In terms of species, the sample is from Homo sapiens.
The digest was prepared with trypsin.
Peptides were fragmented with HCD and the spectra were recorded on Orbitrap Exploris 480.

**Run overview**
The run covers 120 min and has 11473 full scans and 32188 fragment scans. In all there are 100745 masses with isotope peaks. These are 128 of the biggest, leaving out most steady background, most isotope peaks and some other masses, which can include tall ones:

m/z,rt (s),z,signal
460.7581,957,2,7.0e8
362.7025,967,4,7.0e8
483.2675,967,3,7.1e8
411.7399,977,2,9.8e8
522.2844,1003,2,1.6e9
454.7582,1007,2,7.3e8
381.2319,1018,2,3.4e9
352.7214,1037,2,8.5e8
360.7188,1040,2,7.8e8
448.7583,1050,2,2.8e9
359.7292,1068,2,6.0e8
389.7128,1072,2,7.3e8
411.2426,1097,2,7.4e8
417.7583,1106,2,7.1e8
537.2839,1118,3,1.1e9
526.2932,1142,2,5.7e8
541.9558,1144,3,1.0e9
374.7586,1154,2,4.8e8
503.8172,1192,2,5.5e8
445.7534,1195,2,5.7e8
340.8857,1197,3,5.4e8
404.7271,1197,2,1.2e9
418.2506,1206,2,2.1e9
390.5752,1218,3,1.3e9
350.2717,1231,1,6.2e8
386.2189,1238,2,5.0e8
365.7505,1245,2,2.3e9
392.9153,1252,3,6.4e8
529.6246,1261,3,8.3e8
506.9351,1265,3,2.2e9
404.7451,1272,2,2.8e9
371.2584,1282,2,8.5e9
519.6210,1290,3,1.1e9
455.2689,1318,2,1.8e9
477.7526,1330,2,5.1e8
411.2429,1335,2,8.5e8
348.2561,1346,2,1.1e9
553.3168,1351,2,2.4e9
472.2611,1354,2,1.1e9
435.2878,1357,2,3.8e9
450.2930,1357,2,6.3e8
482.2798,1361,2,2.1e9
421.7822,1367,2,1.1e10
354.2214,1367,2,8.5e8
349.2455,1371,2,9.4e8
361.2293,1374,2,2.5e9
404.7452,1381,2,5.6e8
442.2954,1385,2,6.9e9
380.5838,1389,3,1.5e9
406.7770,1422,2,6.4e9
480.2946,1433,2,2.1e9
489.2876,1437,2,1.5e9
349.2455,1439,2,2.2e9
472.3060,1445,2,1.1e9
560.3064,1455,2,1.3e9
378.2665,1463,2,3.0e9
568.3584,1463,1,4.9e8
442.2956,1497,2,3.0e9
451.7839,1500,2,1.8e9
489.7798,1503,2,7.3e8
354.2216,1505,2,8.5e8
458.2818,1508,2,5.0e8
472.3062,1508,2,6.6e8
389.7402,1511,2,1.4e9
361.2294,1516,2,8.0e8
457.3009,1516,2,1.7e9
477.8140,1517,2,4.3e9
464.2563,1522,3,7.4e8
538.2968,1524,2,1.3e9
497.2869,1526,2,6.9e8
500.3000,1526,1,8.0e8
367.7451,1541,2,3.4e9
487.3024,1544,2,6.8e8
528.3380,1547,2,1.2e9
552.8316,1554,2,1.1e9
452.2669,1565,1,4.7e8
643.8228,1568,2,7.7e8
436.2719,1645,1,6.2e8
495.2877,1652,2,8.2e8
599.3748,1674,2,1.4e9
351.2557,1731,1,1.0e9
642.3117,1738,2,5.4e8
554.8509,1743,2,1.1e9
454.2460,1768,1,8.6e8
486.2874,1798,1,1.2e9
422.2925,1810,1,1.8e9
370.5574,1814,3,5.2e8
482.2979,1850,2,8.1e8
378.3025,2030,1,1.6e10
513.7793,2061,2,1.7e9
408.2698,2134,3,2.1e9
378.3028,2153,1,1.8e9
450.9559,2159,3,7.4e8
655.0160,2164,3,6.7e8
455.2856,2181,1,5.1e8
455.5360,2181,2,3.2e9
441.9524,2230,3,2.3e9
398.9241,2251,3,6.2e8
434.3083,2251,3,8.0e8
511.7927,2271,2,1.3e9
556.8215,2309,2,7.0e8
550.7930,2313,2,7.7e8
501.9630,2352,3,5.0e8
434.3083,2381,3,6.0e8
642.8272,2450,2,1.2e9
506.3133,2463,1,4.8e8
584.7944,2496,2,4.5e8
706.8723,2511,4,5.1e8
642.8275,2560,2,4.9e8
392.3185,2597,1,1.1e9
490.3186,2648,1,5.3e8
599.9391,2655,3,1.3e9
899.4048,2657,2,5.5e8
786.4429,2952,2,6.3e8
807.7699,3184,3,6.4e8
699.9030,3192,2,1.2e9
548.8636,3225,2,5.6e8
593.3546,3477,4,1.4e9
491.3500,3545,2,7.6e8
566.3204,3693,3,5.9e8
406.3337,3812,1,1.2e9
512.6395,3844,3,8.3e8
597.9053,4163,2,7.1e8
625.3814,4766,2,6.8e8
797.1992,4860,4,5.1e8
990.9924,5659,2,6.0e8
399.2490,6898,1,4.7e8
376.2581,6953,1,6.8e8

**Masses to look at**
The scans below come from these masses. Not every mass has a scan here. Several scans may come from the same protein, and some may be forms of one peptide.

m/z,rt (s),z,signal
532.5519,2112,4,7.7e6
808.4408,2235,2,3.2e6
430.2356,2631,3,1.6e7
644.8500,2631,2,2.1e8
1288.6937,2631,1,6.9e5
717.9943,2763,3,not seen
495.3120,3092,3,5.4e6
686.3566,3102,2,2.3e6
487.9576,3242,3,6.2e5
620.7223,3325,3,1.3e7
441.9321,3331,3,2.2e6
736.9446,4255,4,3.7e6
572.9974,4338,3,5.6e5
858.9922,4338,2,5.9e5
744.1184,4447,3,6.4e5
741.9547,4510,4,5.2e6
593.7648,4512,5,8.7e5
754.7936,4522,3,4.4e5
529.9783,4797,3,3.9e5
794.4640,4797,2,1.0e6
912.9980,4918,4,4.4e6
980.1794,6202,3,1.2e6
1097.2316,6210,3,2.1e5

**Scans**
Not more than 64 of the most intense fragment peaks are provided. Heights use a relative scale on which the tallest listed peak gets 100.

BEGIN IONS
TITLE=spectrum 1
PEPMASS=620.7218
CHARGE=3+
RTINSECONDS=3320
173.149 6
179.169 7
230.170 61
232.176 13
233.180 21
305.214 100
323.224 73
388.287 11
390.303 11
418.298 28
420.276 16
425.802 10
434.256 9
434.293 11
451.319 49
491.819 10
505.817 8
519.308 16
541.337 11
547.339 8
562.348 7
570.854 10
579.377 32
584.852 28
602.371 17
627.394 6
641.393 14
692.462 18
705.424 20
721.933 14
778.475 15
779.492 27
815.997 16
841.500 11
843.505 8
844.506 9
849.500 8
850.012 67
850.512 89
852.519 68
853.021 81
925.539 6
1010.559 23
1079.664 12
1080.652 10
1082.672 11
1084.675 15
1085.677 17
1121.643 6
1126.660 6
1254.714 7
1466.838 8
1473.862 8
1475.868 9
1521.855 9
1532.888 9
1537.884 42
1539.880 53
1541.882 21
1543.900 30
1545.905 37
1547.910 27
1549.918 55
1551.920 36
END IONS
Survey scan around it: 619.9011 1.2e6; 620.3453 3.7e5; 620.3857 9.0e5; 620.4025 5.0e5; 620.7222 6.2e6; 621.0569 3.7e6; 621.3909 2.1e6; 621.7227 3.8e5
Assigned peaks: tag ion (305.214); a1 (390.303); b1 (418.298); b2^2 (425.802); y1-17 (434.293); y1 (451.319); b3^2 (505.817); b4^2 (541.337); y2-17 (562.348); y2 (579.377); b5^2 (584.852); b6^2 (641.393); y3 (692.462); b7^2 (705.424); y7^2 (721.933); y4 (779.492); y6 (1010.559)
Candidates, best first:
- [TMTpro]-LK[TMTpro]C[Carbamidomethyl]ASLQK[TMTpro]	near certain, 99%

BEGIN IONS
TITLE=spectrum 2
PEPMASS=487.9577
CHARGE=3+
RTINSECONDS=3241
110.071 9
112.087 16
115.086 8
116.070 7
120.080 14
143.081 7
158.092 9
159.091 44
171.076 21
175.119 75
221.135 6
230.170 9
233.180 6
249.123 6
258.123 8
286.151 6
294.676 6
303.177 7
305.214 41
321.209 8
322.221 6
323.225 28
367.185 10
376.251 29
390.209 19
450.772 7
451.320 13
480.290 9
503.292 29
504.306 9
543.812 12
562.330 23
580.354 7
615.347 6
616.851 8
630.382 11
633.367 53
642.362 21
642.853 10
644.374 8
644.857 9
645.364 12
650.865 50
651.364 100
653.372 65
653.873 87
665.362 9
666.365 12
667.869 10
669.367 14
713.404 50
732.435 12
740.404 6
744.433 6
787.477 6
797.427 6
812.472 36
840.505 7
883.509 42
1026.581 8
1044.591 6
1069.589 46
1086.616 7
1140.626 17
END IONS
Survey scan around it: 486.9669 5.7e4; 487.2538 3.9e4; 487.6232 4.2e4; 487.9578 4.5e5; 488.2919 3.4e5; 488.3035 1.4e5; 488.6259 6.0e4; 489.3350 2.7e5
Assigned peaks: imm(R-17) (112.087); y1-17 (158.092); imm(W) (159.091); y1 (175.119); int. WA (258.123); y2-17 (286.151); y2 (303.177); tag ion (305.214); b1 (376.251); y3 (390.209); y8^2 (450.772); b6^2 (480.290); y4 (503.292); y9^2 (543.812); b2 (562.330); b8^2 (580.354); b3 (633.367); y5-17 (642.362); b9^2 (644.374); y6-17 (713.404); b4 (732.435); y7-17 (812.472); y8-17 (883.509); y9-17 (1069.589); y9 (1086.616)
Candidates, best first:
- [TMTpro]-AWAVARLSQR	near certain, 99%

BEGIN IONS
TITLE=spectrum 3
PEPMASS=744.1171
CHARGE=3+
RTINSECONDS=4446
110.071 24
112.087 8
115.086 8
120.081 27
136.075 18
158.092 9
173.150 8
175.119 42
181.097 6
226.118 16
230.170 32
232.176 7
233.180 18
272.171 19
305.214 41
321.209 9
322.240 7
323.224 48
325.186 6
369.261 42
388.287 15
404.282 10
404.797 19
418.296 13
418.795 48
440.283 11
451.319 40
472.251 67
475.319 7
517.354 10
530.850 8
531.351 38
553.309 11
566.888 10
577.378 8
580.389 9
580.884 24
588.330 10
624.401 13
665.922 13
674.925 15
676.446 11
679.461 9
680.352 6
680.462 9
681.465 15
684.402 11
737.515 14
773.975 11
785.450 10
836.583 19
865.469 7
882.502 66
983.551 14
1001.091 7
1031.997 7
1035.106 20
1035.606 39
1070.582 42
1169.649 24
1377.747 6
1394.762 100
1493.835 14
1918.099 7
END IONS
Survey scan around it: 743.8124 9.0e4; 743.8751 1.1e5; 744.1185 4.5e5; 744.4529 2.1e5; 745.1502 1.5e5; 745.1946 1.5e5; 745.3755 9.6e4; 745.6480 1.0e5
Assigned peaks: imm(R-17) (112.087); y1-17 (158.092); y1 (175.119); int. PQ (226.118); tag ion (305.214); int. VPQ (325.186); b1^2 (369.261); b2^2 (418.795); y4 (472.251); b4^2 (531.351); y5-18 (553.309); b5^2 (580.884); b6^2 (624.401); b7-18^2 (665.922); b7^2 (674.925); y6 (684.402); b1 (737.515); b9^2 (773.975); y7 (785.450); b2 (836.583); y8-17 (865.469); y8 (882.502); y9 (983.551); y10 (1070.582); y11 (1169.649); y13-17 (1377.747); y13 (1394.762); y14 (1493.835)
Candidates, best first:
- [TMTpro]-K[TMTpro]VPQVSTPTLVEVS[Dehydrated]R	toss-up, 50%
- [TMTpro]-K[TMTpro]VPQVSTPTLVE[Dehydrated]VSR	toss-up, 40%

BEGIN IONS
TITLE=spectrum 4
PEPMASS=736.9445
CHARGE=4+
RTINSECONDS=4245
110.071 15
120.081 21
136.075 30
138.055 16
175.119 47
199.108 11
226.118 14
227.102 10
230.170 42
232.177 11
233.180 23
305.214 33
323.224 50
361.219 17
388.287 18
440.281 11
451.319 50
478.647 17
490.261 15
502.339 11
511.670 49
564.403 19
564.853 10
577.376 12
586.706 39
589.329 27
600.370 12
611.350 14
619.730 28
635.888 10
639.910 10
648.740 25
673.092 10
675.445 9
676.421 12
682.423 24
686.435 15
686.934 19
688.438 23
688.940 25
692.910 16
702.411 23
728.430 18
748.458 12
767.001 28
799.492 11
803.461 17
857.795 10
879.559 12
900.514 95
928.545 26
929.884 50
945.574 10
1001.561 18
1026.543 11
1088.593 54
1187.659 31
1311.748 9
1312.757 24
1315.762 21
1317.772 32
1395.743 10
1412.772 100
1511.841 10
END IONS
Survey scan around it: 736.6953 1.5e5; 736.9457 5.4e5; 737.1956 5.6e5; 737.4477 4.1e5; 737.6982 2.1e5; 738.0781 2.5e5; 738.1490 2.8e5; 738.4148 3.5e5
Assigned peaks: imm(Y) (136.075); y1 (175.119); int. TP (199.108); int. PQ (226.118); tag ion (305.214); y3 (361.219); a1 (440.281); b4^3 (478.647); y4 (490.261); b5^3 (511.670); b7^3 (586.706); y5 (589.329); b8^3 (619.730); b9^3 (648.740); b10^3 (682.423); y6 (702.411); b12^3 (748.458); b5^2 (767.001); y7 (803.461); b7^2 (879.559); y8 (900.514); y9 (1001.561); y10 (1088.593); y11 (1187.659); y13-17 (1395.743); y13 (1412.772); y14 (1511.841)
Candidates, best first:
- [TMTpro]-YTK[TMTpro]K[TMTpro]VPQVSTPTLVEVSR	near certain, 99%

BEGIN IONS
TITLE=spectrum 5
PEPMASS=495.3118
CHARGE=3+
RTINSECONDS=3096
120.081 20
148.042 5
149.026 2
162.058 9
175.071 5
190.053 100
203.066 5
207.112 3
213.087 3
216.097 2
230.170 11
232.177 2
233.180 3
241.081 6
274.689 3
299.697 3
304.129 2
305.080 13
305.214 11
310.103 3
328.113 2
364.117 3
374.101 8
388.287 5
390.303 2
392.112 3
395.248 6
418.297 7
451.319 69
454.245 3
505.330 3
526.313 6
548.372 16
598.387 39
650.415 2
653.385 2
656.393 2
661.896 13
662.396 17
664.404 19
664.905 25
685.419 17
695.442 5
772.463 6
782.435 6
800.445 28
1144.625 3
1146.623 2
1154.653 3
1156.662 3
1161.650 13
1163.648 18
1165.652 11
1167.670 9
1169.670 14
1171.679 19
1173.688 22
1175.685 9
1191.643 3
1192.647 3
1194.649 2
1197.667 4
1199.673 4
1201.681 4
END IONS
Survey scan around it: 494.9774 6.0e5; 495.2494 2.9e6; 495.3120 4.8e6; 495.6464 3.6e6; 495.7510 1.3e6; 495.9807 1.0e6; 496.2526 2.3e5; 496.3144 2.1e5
Assigned peaks: imm(F) (120.081); y2^2 (274.689); tag ion (305.214); a1 (390.303); b4^2 (395.248); b1 (418.297); y1 (451.319); b2 (505.330); y2 (548.372); y3 (695.442); b4-17 (772.463)
Candidates, best first:
- [TMTpro]-LSQRFPK[TMTpro]	near certain, 98%

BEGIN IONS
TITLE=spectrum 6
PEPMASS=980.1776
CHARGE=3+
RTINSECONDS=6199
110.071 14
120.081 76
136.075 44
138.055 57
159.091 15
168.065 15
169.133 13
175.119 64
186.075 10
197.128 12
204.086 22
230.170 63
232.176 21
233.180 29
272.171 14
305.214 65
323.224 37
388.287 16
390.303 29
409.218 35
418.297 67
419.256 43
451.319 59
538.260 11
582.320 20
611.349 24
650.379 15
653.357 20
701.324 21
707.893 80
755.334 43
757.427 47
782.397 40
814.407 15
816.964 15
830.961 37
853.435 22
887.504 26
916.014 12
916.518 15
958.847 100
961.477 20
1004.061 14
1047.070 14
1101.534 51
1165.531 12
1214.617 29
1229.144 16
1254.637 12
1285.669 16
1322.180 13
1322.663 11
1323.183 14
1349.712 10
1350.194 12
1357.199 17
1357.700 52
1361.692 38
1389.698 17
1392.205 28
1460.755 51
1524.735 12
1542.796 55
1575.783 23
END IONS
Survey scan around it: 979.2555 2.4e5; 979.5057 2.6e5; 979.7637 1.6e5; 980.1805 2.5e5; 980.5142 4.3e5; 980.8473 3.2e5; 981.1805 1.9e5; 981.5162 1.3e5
Assigned peaks: no ion series assigned
Candidates, best first: unidentified

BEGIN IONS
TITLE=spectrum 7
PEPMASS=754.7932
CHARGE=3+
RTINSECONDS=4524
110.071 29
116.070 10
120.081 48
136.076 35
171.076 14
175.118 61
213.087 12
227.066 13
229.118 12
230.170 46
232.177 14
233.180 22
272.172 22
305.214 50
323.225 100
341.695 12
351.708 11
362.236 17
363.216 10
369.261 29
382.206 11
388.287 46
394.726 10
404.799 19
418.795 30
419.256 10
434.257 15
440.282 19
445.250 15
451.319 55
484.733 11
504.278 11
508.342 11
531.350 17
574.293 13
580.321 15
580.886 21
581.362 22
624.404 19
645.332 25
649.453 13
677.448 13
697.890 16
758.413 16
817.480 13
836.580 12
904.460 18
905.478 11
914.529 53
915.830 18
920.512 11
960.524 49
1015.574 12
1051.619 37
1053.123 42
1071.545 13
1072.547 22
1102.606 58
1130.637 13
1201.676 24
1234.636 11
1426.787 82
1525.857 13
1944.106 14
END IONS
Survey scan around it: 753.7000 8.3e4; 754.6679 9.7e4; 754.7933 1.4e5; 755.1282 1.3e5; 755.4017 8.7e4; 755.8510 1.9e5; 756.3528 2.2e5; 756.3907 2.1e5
Assigned peaks: y1 (175.118); tag ion (305.214); b1^2 (369.261); b2^2 (418.795); y4 (504.278); b4^2 (531.350); b5^2 (580.886); b6^2 (624.404); y7 (817.480); b2 (836.580); y8 (914.529); y9 (1015.574); y10 (1102.606); y11 (1201.676); y13 (1426.787); y14 (1525.857)
Candidates, best first:
- [TMTpro]-K[TMTpro]VPQVSTPTLVE[Methyl]VSR	very likely, 85%
- anything else	long shot, 15%

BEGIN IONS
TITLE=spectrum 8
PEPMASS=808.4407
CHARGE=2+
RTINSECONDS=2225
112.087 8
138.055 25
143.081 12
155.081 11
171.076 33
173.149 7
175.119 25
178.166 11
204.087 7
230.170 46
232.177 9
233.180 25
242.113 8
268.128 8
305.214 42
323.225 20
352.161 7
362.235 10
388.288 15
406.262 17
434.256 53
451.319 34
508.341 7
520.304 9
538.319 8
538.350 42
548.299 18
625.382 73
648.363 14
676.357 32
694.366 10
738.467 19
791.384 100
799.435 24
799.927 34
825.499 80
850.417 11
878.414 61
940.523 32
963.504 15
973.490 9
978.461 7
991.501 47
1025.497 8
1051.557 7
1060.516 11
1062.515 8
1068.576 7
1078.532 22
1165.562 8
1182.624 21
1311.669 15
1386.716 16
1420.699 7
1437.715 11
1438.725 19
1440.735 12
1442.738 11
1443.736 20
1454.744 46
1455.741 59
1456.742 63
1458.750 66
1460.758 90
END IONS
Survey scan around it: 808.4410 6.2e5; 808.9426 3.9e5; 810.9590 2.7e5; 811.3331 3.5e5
Assigned peaks: tag ion (305.214); a1 (406.262); b1 (434.256); y1 (451.319); a2 (520.304); y2 (538.350); b2 (548.299); y3 (625.382); a3 (648.363); b3 (676.357); y4 (738.467); b4 (791.384); p-18^2 (799.435); p-17^2 (799.927); y5 (825.499); a5 (850.417); b5 (878.414); y6 (940.523); a6 (963.504); b6-18 (973.490); b6 (991.501); y7-17 (1051.557); b7-18 (1060.516); y7 (1068.576); b7 (1078.532); b8 (1165.562); y8 (1182.624)
Candidates, best first:
- [TMTpro]-ENQDSISSK[TMTpro]	near certain, 99%

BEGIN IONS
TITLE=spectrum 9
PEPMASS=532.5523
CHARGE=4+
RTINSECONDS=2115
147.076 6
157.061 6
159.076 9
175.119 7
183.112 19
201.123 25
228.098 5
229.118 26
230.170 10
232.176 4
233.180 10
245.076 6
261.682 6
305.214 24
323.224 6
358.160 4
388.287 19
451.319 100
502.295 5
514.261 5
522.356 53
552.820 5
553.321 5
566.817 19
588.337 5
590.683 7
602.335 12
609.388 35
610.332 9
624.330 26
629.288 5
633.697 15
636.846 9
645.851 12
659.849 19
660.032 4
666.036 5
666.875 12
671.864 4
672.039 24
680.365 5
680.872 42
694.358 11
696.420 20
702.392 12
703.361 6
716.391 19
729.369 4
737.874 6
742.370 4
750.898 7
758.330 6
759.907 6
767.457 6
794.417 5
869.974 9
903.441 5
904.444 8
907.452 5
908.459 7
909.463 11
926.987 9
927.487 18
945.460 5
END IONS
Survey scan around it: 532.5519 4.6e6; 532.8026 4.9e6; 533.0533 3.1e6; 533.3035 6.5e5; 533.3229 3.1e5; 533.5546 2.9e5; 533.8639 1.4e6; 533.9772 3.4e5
Assigned peaks: int. AS (159.076); a2 (201.123); b2 (229.118); int. DE (245.076); y2^2 (261.682); tag ion (305.214); b3 (358.160); y1 (451.319); int. DELR (514.261); y2 (522.356); y11^3 (590.683); y3 (609.388); y12^3 (633.697); b9-18^2 (671.864); y13^3 (672.039); b9^2 (680.872); y4 (696.420); b10^2 (716.391); b6 (742.370); b11-18^2 (750.898); b11^2 (759.907); y5 (767.457); b12-18^2 (794.417)
Candidates, best first:
- LDELRDEGK[TMTpro]ASSAK[TMTpro]	near certain, 99%

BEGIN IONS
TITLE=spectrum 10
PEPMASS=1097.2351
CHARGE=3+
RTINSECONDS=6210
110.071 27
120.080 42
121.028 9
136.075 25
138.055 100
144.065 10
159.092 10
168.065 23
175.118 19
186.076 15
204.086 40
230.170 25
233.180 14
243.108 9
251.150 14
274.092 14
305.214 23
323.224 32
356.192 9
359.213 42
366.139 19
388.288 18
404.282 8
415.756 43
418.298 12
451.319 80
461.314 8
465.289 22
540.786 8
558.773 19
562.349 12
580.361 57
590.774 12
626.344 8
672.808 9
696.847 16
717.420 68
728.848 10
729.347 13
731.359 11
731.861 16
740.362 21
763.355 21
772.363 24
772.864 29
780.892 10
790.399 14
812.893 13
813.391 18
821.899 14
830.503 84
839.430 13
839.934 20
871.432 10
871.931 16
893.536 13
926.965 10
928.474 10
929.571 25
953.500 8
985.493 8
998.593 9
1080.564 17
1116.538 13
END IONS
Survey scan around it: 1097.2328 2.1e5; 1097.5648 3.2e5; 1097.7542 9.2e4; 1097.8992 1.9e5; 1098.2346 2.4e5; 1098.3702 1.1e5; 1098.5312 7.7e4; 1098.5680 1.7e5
Assigned peaks: imm(H) (110.071); imm(Y) (136.075); int. NQ (243.108); int. LH (251.150); tag ion (305.214); int. LNQ (356.192); y3^2 (359.213); y4^2 (415.756); y1 (451.319); b1 (461.314); y5^2 (465.289); y6^2 (540.786); y2-18 (562.349); y2 (580.361); b7^2 (590.774); y3 (717.420); b9^2 (728.848); b9^2+i (729.347); b10-18^2 (763.355); b10^2 (772.363); b10^2+i (772.864); b11-18^2 (812.893); b11-17^2 (813.391); b11^2 (821.899); y4 (830.503); b12^2 (871.432); b12^2+i (871.931); y5 (929.571); y6 (1080.564); b7-64 (1116.538)
Candidates, best first:
- [TMTpro]-RM[Oxidation]PC[Carbamidomethyl]AEDYLSVVLNQLC[Trioxidation]VLHEK[TMTpro]	toss-up, 60%
- [TMTpro]-RMP[Oxidation]C[Carbamidomethyl]AEDYLSVVLNQLC[Trioxidation]VLHEK[TMTpro]	long shot, 25%

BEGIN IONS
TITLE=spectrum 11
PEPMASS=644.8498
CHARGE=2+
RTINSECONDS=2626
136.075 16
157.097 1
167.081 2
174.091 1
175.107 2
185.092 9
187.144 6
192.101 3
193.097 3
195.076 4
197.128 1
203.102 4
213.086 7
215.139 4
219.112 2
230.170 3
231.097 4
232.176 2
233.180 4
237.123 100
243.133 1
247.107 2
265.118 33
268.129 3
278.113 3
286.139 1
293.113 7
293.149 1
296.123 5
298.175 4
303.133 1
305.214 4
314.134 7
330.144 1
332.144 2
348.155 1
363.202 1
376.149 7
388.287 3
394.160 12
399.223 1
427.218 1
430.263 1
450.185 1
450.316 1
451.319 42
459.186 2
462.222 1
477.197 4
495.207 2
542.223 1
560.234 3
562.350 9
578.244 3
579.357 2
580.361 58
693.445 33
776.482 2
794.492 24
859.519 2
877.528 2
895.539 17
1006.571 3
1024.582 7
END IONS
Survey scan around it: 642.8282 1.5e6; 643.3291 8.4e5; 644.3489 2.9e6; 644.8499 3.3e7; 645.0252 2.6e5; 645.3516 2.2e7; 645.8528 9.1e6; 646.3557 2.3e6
Assigned peaks: imm(Y) (136.075); int. TT-28 (175.107); int. TT-18 (185.092); int. TL-28 (187.144); int. TL-18 (197.128); int. TT (203.102); int. ET-18 (213.086); int. TL (215.139); int. ET (231.097); a2 (237.123); int. LE (243.133); b2-18 (247.107); b2 (265.118); int. YE (293.113); tag ion (305.214); int. ETT-18 (314.134); int. ETT (332.144); b3-18 (376.149); b3 (394.160); y1 (451.319); b4-18 (477.197); b4 (495.207); y2-18 (562.350); b5-18 (578.244); y2 (580.361); y3 (693.445); y4-18 (776.482); y4 (794.492); y5-18 (877.528); y5 (895.539); y6-18 (1006.571); y6 (1024.582)
Candidates, best first:
- TYETTLEK[TMTpro]	near certain, 99%

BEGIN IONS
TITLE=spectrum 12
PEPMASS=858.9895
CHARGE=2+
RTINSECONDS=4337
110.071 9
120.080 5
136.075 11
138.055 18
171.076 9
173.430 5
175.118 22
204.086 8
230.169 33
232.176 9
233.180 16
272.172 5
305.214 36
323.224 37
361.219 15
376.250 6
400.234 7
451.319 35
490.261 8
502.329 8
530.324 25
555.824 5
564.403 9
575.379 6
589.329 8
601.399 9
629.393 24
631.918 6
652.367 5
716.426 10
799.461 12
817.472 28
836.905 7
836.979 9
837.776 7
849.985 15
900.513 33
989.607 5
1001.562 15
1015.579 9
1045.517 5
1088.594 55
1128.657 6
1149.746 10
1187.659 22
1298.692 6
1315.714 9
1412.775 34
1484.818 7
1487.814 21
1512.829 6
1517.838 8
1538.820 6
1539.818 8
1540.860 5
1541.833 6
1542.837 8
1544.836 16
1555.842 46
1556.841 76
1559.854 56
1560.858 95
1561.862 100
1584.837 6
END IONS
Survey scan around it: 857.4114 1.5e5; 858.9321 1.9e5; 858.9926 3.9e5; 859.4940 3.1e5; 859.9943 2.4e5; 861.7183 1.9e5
Compared with scan 4, the neutral mass is about 1227.78 Da lighter. Shared peaks include scan 4's y1, y3, y4, y5, y8, y9, y10 and y11.
Assigned peaks: y1 (175.118); tag ion (305.214); y3 (361.219); y4 (490.261); a2 (502.329); b2 (530.324); y5 (589.329); a3 (601.399); b3 (629.393); b4 (716.426); b5-18 (799.461); b5 (817.472); p-18^2 (849.985); y8 (900.513); y9 (1001.562); b7 (1015.579); y10 (1088.594); b8 (1128.657); y11 (1187.659); y12-17 (1298.692); y12 (1315.714)
Candidates, best first:
- [TMTpro]-PQVSTPTLVEVSR	near certain, 99%

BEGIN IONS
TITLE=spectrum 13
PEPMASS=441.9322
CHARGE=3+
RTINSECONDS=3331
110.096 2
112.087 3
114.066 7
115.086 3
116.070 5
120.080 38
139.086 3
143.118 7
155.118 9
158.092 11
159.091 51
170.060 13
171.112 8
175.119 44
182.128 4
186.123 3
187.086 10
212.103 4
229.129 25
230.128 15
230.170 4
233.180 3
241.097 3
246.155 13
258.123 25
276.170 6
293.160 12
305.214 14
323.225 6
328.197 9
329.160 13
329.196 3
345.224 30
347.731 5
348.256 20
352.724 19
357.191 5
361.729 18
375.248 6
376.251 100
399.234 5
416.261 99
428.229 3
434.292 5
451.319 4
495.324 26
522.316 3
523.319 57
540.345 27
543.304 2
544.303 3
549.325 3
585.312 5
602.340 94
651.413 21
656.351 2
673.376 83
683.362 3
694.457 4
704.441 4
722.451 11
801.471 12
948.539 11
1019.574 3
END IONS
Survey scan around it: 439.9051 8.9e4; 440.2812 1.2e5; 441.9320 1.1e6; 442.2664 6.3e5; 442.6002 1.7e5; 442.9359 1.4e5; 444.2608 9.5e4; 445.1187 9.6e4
Assigned peaks: imm(R-17) (112.087); imm(F) (120.080); int. AV-28 (143.118); y1-17 (158.092); imm(W) (159.091); int. AV (171.112); y1 (175.119); y2-17 (229.129); int. AW-28 (230.128); y2 (246.155); int. AW (258.123); y5-17^2 (293.160); tag ion (305.214); y3-17 (328.197); int. AWA (329.160); y3 (345.224); b4-18^2 (352.724); int. WAV (357.191); b4^2 (361.729); y4-17 (399.234); y4 (416.261); int. AWAV (428.229); y5-17 (585.312); y5 (602.340); b3 (651.413); y6-17 (656.351); y6 (673.376); a4 (694.457); b4-18 (704.441); b4 (722.451)
Candidates, best first:
- AFK[TMTpro]AWAVAR	near certain, 99%

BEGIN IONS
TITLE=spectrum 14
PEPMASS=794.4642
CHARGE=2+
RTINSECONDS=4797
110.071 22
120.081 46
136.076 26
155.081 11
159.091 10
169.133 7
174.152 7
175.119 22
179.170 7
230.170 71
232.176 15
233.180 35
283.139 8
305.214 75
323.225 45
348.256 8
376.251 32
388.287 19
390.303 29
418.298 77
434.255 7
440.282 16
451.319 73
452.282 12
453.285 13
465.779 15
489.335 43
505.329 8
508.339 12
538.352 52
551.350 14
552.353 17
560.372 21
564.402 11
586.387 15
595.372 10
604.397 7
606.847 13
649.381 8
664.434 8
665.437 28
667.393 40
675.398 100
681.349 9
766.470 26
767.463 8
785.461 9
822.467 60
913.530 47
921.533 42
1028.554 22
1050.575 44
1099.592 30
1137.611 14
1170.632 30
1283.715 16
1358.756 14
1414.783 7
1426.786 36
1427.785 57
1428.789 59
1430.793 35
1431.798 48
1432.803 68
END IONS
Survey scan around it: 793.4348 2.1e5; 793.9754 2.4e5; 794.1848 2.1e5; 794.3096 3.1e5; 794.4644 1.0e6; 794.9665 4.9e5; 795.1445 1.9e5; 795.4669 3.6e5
Assigned peaks: imm(F) (120.081); tag ion (305.214); a1 (390.303); b1 (418.298); y1 (451.319); b2 (489.335); y2 (538.352); b3 (560.372); y3-18 (649.381); y3 (667.393); b4 (675.398); p-18^2 (785.461); b5 (822.467); y5 (913.530); b6 (921.533); y6 (1028.554); b7 (1050.575); y7 (1099.592); b8 (1137.611); y8 (1170.632)
Candidates, best first:
- [TMTpro]-LAADFVESK[TMTpro]	near certain, 99%

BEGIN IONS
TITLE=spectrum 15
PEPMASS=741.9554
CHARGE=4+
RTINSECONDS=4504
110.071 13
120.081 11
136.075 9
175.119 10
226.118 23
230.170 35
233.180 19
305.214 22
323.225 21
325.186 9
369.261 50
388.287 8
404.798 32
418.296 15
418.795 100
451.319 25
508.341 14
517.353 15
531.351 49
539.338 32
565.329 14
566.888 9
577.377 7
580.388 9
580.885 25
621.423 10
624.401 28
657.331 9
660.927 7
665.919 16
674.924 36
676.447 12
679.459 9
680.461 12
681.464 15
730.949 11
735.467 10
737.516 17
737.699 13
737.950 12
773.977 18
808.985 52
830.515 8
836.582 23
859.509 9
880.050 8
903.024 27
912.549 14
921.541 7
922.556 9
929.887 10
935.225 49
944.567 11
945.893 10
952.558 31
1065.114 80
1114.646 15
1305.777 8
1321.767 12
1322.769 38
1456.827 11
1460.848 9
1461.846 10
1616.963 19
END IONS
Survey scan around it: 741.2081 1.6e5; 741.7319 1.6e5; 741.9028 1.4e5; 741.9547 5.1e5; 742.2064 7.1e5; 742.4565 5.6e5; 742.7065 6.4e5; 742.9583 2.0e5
Relative to scan 7, this peptide measures about 702.43 Da heavier. The peaks in common include scan 7's b1^2, b2, b2^2, b4^2, b5^2 and b6^2. Shifted by that mass: scan 7's y8 to 1616.963 (y12 here).
Assigned peaks: int. PQ (226.118); tag ion (305.214); int. VPQ (325.186); b1^2 (369.261); b2^2 (418.795); y1 (451.319); y2 (508.341); b4^2 (531.351); y7^2 (539.338); b5^2 (580.885); y3 (621.423); b6^2 (624.401); b7-18^2 (665.919); b7^2 (674.924); y4 (735.467); b1 (737.516); p-17^4 (737.699); p-17^4+i (737.950); b9^2 (773.977); y12^2 (808.985); b10^2 (830.515); b2 (836.582); y13^2 (859.509); b11^2 (880.050); y14^2 (903.024); b12^2 (944.567); y15^2 (952.558); y17^2 (1065.114); y18^2 (1114.646); y9 (1305.777); y12 (1616.963)
Candidates, best first:
- [TMTpro]-K[TMTpro]VPQVSTPTLVEVSRNLGK[TMTpro]	near certain, 99%

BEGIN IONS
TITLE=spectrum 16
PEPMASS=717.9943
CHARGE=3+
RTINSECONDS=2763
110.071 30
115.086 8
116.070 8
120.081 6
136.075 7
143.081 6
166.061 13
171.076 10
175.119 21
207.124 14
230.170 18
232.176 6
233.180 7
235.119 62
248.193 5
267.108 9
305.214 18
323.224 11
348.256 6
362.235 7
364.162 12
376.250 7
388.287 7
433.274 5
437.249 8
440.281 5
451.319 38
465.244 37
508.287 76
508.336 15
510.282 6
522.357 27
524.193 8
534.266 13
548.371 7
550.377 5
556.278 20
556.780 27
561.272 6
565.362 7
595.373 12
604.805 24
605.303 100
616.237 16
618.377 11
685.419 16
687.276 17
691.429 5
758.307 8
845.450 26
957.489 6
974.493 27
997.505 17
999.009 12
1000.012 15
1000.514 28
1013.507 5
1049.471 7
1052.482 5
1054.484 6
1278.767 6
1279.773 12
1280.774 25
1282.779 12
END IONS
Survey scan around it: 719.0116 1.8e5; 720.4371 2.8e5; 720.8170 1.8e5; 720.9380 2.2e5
Assigned peaks: imm(H) (110.071); imm(Y) (136.075); tag ion (305.214); int. PHE (364.162); a1 (437.249); y1 (451.319); b1 (465.244); y2 (522.357); int. PHEC[Carbamidomethyl] (524.193); y6^2 (556.278); y6^2+i (556.780); y7^2 (604.805); b2 (616.237); y3 (685.419); b3 (687.276); b4 (758.307); y4 (845.450); y5 (974.493)
Candidates, best first:
- [TMTpro]-C[Carbamidomethyl]C[Trioxidation]AAADPHEC[Carbamidomethyl]YAK[TMTpro]	very likely, 90%

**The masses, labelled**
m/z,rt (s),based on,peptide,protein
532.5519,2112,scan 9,LDELRDEGK[TMTpro]ASSAK[TMTpro],ALB
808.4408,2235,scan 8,[TMTpro]-ENQDSISSK[TMTpro],ALB
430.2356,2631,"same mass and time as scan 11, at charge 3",TYETTLEK[TMTpro],ALB
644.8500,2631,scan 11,TYETTLEK[TMTpro],ALB
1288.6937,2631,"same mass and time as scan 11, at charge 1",TYETTLEK[TMTpro],ALB
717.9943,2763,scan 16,[TMTpro]-C[Carbamidomethyl]C[Trioxidation]AAADPHEC[Carbamidomethyl]YAK[TMTpro],ALB
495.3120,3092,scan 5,[TMTpro]-LSQRFPK[TMTpro],ALB
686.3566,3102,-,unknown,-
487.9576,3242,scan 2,[TMTpro]-AWAVARLSQR,ALB
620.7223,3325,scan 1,[TMTpro]-LK[TMTpro]C[Carbamidomethyl]ASLQK[TMTpro],ALB
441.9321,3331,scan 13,AFK[TMTpro]AWAVAR,ALB
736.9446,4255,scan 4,[TMTpro]-YTK[TMTpro]K[TMTpro]VPQVSTPTLVEVSR,ALB
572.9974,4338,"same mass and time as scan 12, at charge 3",[TMTpro]-PQVSTPTLVEVSR,ALB
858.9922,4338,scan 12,[TMTpro]-PQVSTPTLVEVSR,ALB
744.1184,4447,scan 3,[TMTpro]-K[TMTpro]VPQVSTPTLVEVS[Dehydrated]R (site uncertain),ALB
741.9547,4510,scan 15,[TMTpro]-K[TMTpro]VPQVSTPTLVEVSRNLGK[TMTpro],ALB
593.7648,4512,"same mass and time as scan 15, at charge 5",[TMTpro]-K[TMTpro]VPQVSTPTLVEVSRNLGK[TMTpro],ALB
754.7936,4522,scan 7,[TMTpro]-K[TMTpro]VPQVSTPTLVE[Methyl]VSR,ALB
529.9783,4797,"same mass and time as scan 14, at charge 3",[TMTpro]-LAADFVESK[TMTpro],ALB
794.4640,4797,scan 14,[TMTpro]-LAADFVESK[TMTpro],ALB
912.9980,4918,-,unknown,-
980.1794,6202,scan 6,unknown,-
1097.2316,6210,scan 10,[TMTpro]-RM[Oxidation]PC[Carbamidomethyl]AEDYLSVVLNQLC[Trioxidation]VLHEK[TMTpro] (site uncertain),ALB

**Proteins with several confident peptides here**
- Scans 1, 2, 3, 4, 5, 7, 8, 9, 10, 11, 12, 13, 14, 15 and 16: 14 peptides of Albumin (ALB, P02768). These scans cover residues 206-219, 222-229, 234-249, 290-298, 329-337, 376-396, 435-456 and 469-490 of its 609 residues.